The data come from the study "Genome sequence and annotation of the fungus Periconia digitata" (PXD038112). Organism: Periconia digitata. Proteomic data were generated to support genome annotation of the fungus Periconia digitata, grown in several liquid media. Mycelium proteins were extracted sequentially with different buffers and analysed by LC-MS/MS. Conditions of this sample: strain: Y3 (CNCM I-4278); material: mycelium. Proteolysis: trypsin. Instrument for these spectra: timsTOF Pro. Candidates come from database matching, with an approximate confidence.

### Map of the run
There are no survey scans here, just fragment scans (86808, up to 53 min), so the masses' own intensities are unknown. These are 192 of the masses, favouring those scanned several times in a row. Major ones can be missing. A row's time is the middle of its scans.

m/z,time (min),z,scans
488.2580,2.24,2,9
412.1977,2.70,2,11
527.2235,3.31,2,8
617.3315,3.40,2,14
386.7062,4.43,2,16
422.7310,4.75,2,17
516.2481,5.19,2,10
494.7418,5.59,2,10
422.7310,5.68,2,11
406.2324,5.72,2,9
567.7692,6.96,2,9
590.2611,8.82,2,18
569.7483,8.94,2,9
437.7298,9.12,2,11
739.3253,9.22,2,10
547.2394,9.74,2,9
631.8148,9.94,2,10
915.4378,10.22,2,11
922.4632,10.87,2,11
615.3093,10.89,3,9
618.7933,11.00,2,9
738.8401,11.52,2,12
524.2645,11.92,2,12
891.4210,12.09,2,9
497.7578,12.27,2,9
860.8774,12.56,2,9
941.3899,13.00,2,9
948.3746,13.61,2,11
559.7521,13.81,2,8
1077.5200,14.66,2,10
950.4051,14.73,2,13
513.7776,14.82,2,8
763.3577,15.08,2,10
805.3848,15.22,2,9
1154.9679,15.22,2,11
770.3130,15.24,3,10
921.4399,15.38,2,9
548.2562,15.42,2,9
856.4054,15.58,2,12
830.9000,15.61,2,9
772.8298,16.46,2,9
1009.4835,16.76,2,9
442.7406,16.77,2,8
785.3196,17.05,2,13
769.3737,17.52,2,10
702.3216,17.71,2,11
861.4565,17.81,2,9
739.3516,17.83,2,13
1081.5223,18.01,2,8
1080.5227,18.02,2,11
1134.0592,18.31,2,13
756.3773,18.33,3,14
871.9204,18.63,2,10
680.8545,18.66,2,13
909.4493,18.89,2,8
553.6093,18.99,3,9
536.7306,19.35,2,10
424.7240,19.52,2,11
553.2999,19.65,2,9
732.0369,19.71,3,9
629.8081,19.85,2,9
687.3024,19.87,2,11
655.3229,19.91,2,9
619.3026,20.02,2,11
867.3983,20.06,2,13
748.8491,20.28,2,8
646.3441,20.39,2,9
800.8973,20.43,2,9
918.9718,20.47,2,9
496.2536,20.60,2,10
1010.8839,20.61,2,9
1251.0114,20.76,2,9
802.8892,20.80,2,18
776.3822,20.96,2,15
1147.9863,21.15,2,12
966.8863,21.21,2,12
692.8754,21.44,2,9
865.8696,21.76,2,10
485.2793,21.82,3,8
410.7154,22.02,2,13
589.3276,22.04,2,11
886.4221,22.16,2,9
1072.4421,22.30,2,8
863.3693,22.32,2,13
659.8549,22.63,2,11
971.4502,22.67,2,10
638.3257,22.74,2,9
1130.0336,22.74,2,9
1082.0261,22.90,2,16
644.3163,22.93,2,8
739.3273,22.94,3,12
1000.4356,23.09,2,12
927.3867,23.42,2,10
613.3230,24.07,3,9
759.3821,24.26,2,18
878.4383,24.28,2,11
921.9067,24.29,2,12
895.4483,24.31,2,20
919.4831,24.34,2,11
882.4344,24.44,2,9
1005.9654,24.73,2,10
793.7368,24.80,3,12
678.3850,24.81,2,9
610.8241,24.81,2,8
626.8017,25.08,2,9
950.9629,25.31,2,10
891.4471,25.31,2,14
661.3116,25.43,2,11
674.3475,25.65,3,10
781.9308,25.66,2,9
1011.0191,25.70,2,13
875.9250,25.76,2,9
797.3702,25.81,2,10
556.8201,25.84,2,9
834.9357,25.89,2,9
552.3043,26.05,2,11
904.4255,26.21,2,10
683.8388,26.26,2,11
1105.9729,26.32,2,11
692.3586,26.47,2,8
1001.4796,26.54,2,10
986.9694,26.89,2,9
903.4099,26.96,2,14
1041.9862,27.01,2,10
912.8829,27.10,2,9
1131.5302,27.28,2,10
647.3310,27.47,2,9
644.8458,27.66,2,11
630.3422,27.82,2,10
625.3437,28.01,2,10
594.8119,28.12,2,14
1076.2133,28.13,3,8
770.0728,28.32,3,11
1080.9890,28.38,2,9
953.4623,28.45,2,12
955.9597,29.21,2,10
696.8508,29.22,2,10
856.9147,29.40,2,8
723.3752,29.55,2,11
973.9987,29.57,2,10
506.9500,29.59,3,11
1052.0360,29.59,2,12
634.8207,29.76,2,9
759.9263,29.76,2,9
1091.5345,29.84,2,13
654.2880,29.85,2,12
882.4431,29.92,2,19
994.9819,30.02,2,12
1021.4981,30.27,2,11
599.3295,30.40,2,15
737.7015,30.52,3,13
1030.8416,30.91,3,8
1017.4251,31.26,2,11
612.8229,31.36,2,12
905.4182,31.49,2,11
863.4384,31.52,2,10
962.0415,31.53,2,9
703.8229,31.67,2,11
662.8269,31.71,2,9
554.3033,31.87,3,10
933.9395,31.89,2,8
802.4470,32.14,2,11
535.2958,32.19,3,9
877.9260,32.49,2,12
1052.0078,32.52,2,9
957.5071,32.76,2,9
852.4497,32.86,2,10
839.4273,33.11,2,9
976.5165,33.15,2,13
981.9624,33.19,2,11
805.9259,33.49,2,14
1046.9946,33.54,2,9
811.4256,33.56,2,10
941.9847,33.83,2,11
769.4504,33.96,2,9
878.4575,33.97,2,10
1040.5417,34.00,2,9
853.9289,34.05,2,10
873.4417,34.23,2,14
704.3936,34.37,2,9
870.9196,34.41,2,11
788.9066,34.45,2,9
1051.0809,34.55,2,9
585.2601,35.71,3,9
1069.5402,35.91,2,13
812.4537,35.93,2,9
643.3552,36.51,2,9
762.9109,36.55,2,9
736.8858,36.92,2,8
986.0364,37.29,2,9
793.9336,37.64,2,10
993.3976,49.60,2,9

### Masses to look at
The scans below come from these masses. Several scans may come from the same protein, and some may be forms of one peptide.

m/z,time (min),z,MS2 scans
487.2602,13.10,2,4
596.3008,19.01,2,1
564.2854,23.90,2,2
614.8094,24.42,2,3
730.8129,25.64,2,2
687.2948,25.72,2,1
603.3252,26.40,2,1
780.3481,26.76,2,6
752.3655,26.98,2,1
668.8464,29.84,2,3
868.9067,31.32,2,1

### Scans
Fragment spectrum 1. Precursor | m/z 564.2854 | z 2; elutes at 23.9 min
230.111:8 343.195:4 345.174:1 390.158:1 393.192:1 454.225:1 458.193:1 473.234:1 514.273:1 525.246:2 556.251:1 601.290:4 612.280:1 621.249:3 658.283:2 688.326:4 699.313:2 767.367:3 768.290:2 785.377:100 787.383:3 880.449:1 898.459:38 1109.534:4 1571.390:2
Possible identities:
1. TQIPSFGSYK (prob. 0.99)
Marked peaks: 230.111 b2, 343.195 b3, 393.192 y7++, 454.225 y4, 601.290 y5, 688.326 y6, 767.367 y7-H2O, 785.377 y7, 880.449 y8-H2O, 898.459 y8

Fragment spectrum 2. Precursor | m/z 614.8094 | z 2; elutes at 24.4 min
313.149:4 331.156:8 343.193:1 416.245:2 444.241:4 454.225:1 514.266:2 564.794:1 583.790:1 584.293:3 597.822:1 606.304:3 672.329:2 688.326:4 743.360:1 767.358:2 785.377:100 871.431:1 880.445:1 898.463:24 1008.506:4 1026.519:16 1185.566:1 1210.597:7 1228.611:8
Against scan 1, the neutral mass is about 101.05 Da heavier. The peaks in common include that scan's y4, y6, y7 and y8. Shifted by that mass: scan 1's b2 to 331.156 (b3 here), b3 to 444.241 (b4 here).
Possible identities:
1. TTQIPSFGSYK (prob. 0.99)
Marked peaks: 313.149 b3-H2O, 331.156 b3, 343.193 internal TQI, 416.245 a4, 444.241 b4, 454.225 y4, 606.304 parent-NH3++, 688.326 y6, 767.358 y7-H2O, 785.377 y7, 880.445 y8-H2O, 898.463 y8, 1008.506 y9-H2O, 1026.519 y9, 1228.611 parent

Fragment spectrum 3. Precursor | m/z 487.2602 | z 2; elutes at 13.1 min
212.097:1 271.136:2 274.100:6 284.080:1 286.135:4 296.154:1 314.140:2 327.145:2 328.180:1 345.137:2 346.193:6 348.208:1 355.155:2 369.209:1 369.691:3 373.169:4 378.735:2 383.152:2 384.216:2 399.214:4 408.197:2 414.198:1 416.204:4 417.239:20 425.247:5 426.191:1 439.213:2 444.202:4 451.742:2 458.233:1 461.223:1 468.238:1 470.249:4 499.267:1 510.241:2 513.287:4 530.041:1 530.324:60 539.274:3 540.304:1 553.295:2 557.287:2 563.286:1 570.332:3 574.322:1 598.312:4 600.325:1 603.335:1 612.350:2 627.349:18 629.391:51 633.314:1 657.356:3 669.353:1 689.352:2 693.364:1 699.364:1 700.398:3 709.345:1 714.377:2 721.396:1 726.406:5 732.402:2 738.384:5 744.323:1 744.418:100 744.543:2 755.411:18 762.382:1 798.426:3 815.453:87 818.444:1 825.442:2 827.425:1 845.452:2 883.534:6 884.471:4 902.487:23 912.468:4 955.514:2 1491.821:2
Possible identities:
1. ASADVLAQAK (prob. 0.99)
Marked peaks: 271.136 internal AQA, 274.100 internal SAD, 286.135 internal ADV, 345.137 b4, 373.169 internal SADV, 417.239 y4, 426.191 b5-H2O, 444.202 b5, 451.742 y9++, 530.324 y5, 539.274 b6-H2O, 557.287 b6, 629.391 y6, 726.406 y7-H2O, 744.418 y7, 798.426 y8-NH3, 815.453 y8, 827.425 b9, 884.471 y9-H2O, 902.487 y9

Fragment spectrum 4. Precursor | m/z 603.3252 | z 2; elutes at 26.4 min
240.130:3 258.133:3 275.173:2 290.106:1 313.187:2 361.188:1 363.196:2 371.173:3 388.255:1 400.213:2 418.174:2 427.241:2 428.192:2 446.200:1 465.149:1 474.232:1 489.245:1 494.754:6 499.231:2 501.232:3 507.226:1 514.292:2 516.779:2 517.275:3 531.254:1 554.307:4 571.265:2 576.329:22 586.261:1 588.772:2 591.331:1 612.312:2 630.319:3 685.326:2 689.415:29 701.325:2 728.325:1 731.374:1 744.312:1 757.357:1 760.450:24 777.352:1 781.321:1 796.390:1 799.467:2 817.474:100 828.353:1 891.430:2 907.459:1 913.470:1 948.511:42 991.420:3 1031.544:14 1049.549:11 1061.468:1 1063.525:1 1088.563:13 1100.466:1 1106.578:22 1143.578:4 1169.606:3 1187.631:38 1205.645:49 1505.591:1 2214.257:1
Possible identities:
1. VGTMGALTSLGAK (prob. 0.99)
Marked peaks: 240.130 b3-H2O, 275.173 y3, 371.173 b4-H2O, 388.255 y4, 428.192 b5-H2O, 446.200 b5, 499.231 b6-H2O, 516.779 y11-NH3++, 576.329 y6, 612.312 b7-H2O, 630.319 b7, 689.415 y7, 731.374 b8, 760.450 y8, 799.467 y9-H2O, 817.474 y9, 913.470 b10-H2O, 948.511 y10, 1031.544 y11-H2O, 1049.549 y11, 1088.563 y12-H2O, 1106.578 y12, 1205.645 parent

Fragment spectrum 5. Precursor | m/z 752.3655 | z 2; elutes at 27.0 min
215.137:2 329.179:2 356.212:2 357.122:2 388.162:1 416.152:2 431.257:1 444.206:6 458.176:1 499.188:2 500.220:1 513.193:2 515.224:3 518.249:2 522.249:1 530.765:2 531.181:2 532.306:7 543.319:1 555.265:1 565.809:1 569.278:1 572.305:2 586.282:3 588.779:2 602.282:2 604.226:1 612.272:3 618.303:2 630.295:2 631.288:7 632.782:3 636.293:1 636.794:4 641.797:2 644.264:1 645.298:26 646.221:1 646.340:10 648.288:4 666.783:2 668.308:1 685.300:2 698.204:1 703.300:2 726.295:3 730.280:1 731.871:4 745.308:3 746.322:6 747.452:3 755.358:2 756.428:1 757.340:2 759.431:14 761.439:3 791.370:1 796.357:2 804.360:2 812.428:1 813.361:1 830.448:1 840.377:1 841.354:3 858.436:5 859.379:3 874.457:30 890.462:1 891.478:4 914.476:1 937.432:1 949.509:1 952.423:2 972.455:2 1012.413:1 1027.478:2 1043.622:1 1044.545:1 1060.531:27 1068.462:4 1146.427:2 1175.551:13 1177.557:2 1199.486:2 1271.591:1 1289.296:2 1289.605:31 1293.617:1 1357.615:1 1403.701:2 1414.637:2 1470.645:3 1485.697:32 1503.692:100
Possible identities:
1. TINDWDLNTGQVK (prob. 0.99)
Marked peaks: 215.137 b2, 329.179 b3, 416.152 internal NDW, 431.257 y4, 444.206 b4, 522.249 y9-NH3++, 530.765 y9++, 531.181 internal NDWD, 532.306 y5, 612.272 b5-H2O, 630.295 b5, 636.293 y11-H2O++, 636.794 y11-NH3++, 645.298 y11++, 646.340 y6, 745.308 b6, 759.431 y7, 840.377 b7-H2O, 841.354 b7-NH3, 874.457 y8, 972.455 b8, 1060.531 y9, 1175.551 y10, 1271.591 y11-H2O, 1289.605 y11, 1357.615 b12

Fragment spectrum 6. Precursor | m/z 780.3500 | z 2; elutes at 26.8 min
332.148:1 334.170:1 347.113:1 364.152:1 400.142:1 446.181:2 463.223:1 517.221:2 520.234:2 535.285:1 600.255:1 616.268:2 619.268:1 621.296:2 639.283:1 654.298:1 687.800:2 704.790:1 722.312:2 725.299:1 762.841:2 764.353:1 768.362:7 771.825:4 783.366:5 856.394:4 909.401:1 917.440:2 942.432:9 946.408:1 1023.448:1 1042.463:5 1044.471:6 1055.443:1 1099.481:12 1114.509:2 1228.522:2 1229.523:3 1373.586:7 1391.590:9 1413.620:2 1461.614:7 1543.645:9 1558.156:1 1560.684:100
Possible identities:
1. VSGSDATSSFDSPFR (prob. 0.99)
Marked peaks: 446.181 b5, 517.221 b6, 600.255 b7-H2O, 621.296 y5, 768.362 y6, 771.825 parent-NH3++, 942.432 y8, 1114.509 y10, 1229.523 y11, 1373.586 y13

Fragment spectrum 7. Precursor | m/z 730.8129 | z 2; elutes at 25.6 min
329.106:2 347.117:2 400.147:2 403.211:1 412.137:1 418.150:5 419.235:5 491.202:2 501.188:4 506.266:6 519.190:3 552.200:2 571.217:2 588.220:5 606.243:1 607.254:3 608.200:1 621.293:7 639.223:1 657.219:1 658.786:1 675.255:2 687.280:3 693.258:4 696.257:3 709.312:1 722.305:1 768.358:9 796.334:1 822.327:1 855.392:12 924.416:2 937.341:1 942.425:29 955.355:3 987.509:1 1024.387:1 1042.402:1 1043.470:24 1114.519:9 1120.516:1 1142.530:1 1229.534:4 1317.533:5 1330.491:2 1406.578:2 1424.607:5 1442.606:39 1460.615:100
Relative to scan 6, the neutral mass is about 99.07 Da lighter. Shared peaks include scan 6's y5, y6, y8, y10 and y11. Shifted by that mass: scan 6's b6 to 418.150 (b5 here).
Possible identities:
1. SGSDATSSFDSPFR (prob. 0.99)
Marked peaks: 329.106 b4-H2O, 347.117 b4, 400.147 b5-H2O, 418.150 b5, 419.235 y3, 501.188 b6-H2O, 506.266 y4, 588.220 b7-H2O, 621.293 y5, 658.786 y12++, 675.255 b8-H2O, 693.258 b8, 722.305 parent-NH3++, 768.358 y6, 822.327 b9-H2O, 855.392 y7, 924.416 y8-H2O, 937.341 b10-H2O, 942.425 y8, 955.355 b10, 1024.387 b11-H2O, 1042.402 b11, 1043.470 y9, 1114.519 y10, 1229.534 y11, 1460.615 parent

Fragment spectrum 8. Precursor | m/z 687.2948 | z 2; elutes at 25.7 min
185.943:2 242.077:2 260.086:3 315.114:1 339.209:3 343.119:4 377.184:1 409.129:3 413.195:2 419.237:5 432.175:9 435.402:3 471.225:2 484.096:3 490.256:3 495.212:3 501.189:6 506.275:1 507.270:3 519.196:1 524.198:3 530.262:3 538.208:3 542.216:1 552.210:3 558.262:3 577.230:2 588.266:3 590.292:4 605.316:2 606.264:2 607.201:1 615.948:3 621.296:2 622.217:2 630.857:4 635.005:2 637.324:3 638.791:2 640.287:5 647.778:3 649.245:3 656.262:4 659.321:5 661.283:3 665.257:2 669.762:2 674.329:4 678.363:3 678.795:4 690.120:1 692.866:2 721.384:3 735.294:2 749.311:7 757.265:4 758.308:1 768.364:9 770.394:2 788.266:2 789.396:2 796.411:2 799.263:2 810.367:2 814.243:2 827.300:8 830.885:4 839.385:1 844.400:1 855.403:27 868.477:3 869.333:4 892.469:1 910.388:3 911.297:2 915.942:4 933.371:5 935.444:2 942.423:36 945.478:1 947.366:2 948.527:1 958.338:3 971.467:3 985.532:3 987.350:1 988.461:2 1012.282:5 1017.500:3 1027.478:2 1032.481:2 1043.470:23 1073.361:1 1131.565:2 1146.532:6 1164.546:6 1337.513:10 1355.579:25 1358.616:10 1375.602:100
Against scan 7, the neutral mass is about 87.04 Da lighter. Shared peaks include scan 7's y3, y4, y5, y6, y7, y8 and y9. Moved by the same mass: scan 7's b4 to 260.086 (b3 here).
Possible identities:
1. GSDATSSFDSPFR (prob. 0.99)
Marked peaks: 242.077 b3-H2O, 260.086 b3, 419.237 y3, 432.175 b5, 501.189 b6-H2O, 506.275 y4, 519.196 b6, 606.264 y11-H2O++, 621.296 y5, 678.795 parent-NH3++, 735.294 b8-H2O, 768.364 y6, 855.403 y7, 942.423 y8, 1043.470 y9

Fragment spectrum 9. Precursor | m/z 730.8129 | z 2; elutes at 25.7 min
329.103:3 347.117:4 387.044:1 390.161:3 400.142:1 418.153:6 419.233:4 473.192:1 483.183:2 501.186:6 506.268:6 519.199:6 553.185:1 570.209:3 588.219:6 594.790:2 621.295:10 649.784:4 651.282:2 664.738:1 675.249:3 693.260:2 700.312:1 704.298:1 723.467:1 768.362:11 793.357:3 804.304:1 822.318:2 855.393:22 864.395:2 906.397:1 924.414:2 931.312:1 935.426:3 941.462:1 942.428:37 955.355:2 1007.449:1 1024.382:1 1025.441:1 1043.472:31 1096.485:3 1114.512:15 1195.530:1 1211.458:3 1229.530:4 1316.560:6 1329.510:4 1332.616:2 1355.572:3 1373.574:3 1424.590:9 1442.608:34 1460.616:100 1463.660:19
Same precursor as scan 7 and at about the same time. Shared peaks include that scan's y4, y5, y6, y7, y8, y9, y10 and y11.
Possible identities:
1. SGSDATSSFDSPFR (prob. 0.99)
Marked peaks: 329.103 b4-H2O, 347.117 b4, 390.161 a5, 400.142 b5-H2O, 418.153 b5, 419.233 y3, 501.186 b6-H2O, 506.268 y4, 519.199 b6, 588.219 b7-H2O, 621.295 y5, 649.784 y12-H2O++, 675.249 b8-H2O, 693.260 b8, 768.362 y6, 822.318 b9-H2O, 855.393 y7, 924.414 y8-H2O, 942.428 y8, 955.355 b10, 1024.382 b11-H2O, 1043.472 y9, 1096.485 y10-H2O, 1114.512 y10, 1229.530 y11, 1316.560 y12, 1355.572 y13-H2O, 1373.574 y13, 1460.616 parent

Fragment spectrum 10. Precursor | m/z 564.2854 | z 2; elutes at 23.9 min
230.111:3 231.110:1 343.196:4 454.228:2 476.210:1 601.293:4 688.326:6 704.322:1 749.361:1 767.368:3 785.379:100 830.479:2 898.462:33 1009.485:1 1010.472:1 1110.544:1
The same precursor as scan 1 and at about the same time. Recurring here: scan 1's b2, b3, y4, y5, y6, y7 and y8.
Possible identities:
1. TQIPSFGSYK (prob. 0.99)
Marked peaks: 230.111 b2, 343.196 b3, 454.228 y4, 476.210 internal PSFGS, 601.293 y5, 688.326 y6, 767.368 y7-H2O, 785.379 y7, 898.462 y8, 1009.485 y9-NH3

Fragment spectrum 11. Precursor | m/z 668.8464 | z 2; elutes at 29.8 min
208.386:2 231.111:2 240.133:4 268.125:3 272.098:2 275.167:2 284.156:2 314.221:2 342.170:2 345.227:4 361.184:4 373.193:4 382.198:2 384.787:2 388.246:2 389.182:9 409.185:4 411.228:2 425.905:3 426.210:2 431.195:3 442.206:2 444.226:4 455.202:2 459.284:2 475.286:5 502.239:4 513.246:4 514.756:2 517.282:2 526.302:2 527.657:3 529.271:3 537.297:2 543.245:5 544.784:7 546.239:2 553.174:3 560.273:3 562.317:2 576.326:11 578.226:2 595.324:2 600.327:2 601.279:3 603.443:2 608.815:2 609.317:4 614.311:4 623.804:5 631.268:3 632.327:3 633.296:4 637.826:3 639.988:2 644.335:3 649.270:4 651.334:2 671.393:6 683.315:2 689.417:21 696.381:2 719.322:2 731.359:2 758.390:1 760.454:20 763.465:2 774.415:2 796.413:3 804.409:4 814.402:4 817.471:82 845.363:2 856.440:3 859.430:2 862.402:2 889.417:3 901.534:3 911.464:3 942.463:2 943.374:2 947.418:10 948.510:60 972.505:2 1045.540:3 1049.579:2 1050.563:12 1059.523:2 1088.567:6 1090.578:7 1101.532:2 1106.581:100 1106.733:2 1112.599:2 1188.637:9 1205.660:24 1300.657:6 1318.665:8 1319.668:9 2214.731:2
Compared with scan 4, the neutral mass is about 131.04 Da heavier. The peaks in common include scan 4's y3, y4, y6, y7, y8, y9, y10 and y12. Shifted by that mass: that scan's b8 to 862.402 (b9 here).
Possible identities:
1. MVGTMGALTSLGAK (prob. 0.99)
Marked peaks: 231.111 b2, 275.167 y3, 388.246 y4, 389.182 b4, 475.286 y5, 544.784 y12-H2O++, 576.326 y6, 671.393 y7-H2O, 689.417 y7, 760.454 y8, 817.471 y9, 862.402 b9, 948.510 y10, 1049.579 y11, 1088.567 y12-H2O, 1101.532 b12-H2O, 1106.581 y12, 1188.637 y13-NH3, 1205.660 y13

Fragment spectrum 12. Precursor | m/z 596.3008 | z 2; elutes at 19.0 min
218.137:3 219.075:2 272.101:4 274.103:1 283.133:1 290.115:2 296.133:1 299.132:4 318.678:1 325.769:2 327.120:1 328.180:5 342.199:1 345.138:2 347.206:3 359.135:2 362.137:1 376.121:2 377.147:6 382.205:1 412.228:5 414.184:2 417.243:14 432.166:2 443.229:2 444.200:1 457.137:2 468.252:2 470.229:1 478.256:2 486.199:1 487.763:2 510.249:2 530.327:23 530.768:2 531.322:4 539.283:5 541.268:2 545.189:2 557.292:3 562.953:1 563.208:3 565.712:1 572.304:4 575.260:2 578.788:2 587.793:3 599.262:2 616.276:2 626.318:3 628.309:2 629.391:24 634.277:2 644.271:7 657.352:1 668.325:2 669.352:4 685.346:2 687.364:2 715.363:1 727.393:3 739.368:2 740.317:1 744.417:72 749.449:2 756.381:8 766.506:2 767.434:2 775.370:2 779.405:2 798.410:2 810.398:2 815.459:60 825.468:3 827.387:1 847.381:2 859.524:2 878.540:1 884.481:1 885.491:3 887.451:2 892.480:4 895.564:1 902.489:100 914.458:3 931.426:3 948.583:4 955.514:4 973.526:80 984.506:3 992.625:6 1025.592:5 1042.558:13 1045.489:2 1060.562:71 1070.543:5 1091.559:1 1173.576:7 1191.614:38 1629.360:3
Relative to scan 3, the neutral mass is about 218.08 Da heavier. Recurring here: scan 3's y4, y5, y6, y7, y8 and y9. Moved by the same mass: scan 3's b4 to 563.208 (b6 here), b6 to 775.370 (b8 here), b9 to 1045.489 (b11 here).
Possible identities:
1. MSASADVLAQAK (prob. 0.99)
Marked peaks: 219.075 b2, 272.101 b3-H2O, 274.103 internal SAD, 290.115 b3, 345.138 internal ASAD, 359.135 b4-H2O, 377.147 b4, 417.243 y4, 443.229 y9-NH3++, 478.256 y10-H2O++, 530.327 y5, 563.208 b6, 587.793 parent-NH3++, 629.391 y6, 644.271 b7-H2O, 727.393 y7-NH3, 744.417 y7, 775.370 b8, 815.459 y8, 884.481 y9-H2O, 902.489 y9, 955.514 y10-H2O, 973.526 y10, 1042.558 y11-H2O, 1045.489 b11, 1060.562 y11

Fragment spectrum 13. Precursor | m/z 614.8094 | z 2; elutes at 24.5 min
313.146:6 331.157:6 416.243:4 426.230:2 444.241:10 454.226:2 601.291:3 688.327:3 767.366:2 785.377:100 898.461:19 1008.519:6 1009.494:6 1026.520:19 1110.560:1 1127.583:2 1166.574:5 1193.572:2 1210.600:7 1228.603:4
The same precursor as scan 2 and at about the same time. Recurring here: scan 2's b3, b4, y4, y6, y7, y8 and y9.
Possible identities:
1. TTQIPSFGSYK (prob. 0.99)
Marked peaks: 313.146 b3-H2O, 331.157 b3, 426.230 b4-H2O, 444.241 b4, 454.226 y4, 601.291 y5, 688.327 y6, 767.366 y7-H2O, 785.377 y7, 898.461 y8, 1008.519 y9-H2O, 1009.494 y9-NH3, 1026.520 y9

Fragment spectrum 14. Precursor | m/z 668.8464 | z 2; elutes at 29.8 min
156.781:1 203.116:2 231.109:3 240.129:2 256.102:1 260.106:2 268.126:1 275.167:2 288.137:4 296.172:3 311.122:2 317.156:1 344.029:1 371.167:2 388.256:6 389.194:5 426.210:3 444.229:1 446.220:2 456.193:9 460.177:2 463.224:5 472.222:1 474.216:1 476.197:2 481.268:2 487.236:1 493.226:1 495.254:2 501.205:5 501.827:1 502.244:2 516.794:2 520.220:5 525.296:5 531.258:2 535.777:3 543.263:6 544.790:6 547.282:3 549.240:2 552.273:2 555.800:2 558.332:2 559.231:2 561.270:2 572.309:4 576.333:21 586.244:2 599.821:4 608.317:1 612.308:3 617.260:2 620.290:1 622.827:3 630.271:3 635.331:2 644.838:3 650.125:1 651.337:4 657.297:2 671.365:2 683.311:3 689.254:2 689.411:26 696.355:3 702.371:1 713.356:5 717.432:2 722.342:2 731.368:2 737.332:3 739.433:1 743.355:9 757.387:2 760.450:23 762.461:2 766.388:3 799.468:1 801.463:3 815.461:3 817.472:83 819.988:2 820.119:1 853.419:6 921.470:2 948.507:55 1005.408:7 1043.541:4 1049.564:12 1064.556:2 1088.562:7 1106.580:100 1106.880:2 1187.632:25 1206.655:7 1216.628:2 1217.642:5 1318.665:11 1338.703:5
Same precursor as scan 11 and at about the same time. Recurring here: that scan's y4, y6, y7, y8, y9, y10, y11 and y12.
Possible identities:
1. MVGTMGALTSLGAK (prob. 0.99)
Marked peaks: 203.116 a2, 260.106 internal MGA, 275.167 y3, 288.137 b3, 371.167 b4-H2O, 388.256 y4, 520.220 b5, 525.296 y11++, 544.790 y12-H2O++, 558.332 y6-H2O, 559.231 b6-H2O, 576.333 y6, 630.271 b7-H2O, 689.411 y7, 743.355 b8-H2O, 760.450 y8, 799.468 y9-H2O, 817.472 y9, 948.507 y10, 1049.564 y11, 1088.562 y12-H2O, 1106.580 y12, 1187.632 y13-H2O

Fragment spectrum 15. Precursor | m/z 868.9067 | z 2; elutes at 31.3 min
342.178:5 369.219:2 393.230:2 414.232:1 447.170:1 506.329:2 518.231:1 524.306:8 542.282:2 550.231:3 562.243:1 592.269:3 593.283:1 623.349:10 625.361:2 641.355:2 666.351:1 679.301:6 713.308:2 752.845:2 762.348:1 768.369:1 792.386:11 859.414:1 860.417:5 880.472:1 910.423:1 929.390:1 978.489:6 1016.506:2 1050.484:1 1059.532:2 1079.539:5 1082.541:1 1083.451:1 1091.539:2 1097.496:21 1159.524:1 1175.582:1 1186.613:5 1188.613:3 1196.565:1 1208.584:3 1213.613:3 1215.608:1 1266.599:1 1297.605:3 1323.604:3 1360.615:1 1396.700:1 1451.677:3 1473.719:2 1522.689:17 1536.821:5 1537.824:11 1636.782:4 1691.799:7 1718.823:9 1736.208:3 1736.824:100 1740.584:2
Possible identities:
1. TLAQDETSVLSGSWDK (prob. 0.99)
Marked peaks: 414.232 b4, 518.231 y4-NH3, 592.269 y5, 679.301 y6, 752.845 y14-H2O++, 792.386 y7, 860.417 parent-NH3++, 978.489 y9, 1079.539 y10, 1208.584 y11, 1323.604 y12, 1451.677 y13, 1522.689 y14, 1736.824 parent

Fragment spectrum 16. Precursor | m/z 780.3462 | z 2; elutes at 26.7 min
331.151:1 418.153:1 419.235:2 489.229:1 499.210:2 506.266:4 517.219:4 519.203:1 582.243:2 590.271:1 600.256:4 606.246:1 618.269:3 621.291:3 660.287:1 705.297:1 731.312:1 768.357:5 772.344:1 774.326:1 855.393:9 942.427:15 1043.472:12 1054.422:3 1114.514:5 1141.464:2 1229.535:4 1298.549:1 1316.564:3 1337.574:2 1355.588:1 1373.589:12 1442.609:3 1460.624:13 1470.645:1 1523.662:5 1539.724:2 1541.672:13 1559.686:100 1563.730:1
Same precursor as scan 6 and at about the same time. Shared peaks include scan 6's b6, y5, y6, y8, y10, y11 and y13.
Possible identities:
1. VSGSDATSSFDSPFR (prob. 0.99)
Marked peaks: 419.235 y3, 489.229 a6, 499.210 b6-H2O, 506.266 y4, 517.219 b6, 590.271 a7, 600.256 b7-H2O, 618.269 b7, 621.291 y5, 705.297 b8, 768.357 y6, 774.326 b9-H2O, 855.393 y7, 942.427 y8, 1043.472 y9, 1054.422 b11, 1114.514 y10, 1141.464 b12, 1229.535 y11, 1298.549 y12-H2O, 1316.564 y12, 1355.588 y13-H2O, 1373.589 y13, 1442.609 y14-H2O, 1460.624 y14, 1559.686 parent

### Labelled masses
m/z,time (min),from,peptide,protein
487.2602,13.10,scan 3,ASADVLAQAK,"Cytochrome b-c1 complex subunit Rieske, mitochondrial (A0A9W4U4J9)"
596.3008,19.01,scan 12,MSASADVLAQAK,"Cytochrome b-c1 complex subunit Rieske, mitochondrial (A0A9W4U4J9)"
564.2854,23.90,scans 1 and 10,TQIPSFGSYK,"Cytochrome b-c1 complex subunit Rieske, mitochondrial (A0A9W4U4J9)"
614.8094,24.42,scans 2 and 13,TTQIPSFGSYK,"Cytochrome b-c1 complex subunit Rieske, mitochondrial (A0A9W4U4J9)"
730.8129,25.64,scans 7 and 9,SGSDATSSFDSPFR,"Cytochrome b-c1 complex subunit Rieske, mitochondrial (A0A9W4U4J9)"
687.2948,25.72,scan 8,GSDATSSFDSPFR,"Cytochrome b-c1 complex subunit Rieske, mitochondrial (A0A9W4U4J9)"
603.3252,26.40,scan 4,VGTMGALTSLGAK,"Cytochrome b-c1 complex subunit Rieske, mitochondrial (A0A9W4U4J9)"
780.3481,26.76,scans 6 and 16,VSGSDATSSFDSPFR,"Cytochrome b-c1 complex subunit Rieske, mitochondrial (A0A9W4U4J9)"
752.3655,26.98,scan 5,TINDWDLNTGQVK,Transcription factor spt8 beta-propeller domain-containing protein (A0A9W4UR62)
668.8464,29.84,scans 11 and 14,MVGTMGALTSLGAK,"Cytochrome b-c1 complex subunit Rieske, mitochondrial (A0A9W4U4J9)"
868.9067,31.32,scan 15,TLAQDETSVLSGSWDK,Transcription factor spt8 beta-propeller domain-containing protein (A0A9W4UR62)

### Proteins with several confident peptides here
- Scans 1, 2, 3, 4, 6, 7, 8, 9, 10, 11, 12, 13, 14 and 16: 9 peptides of Cytochrome b-c1 complex subunit Rieske, mitochondrial (PDIGIT_LOCUS1940, A0A9W4U4J9). These scans cover residues 35-49, 54-64, 80-93 and 103-114 of its 237 residues.
- Scans 5 and 15: 2 peptides of Transcription factor spt8 beta-propeller domain-containing protein (PDIGIT_LOCUS14001, A0A9W4UR62). These scans cover residues 278-306 of its 688 residues.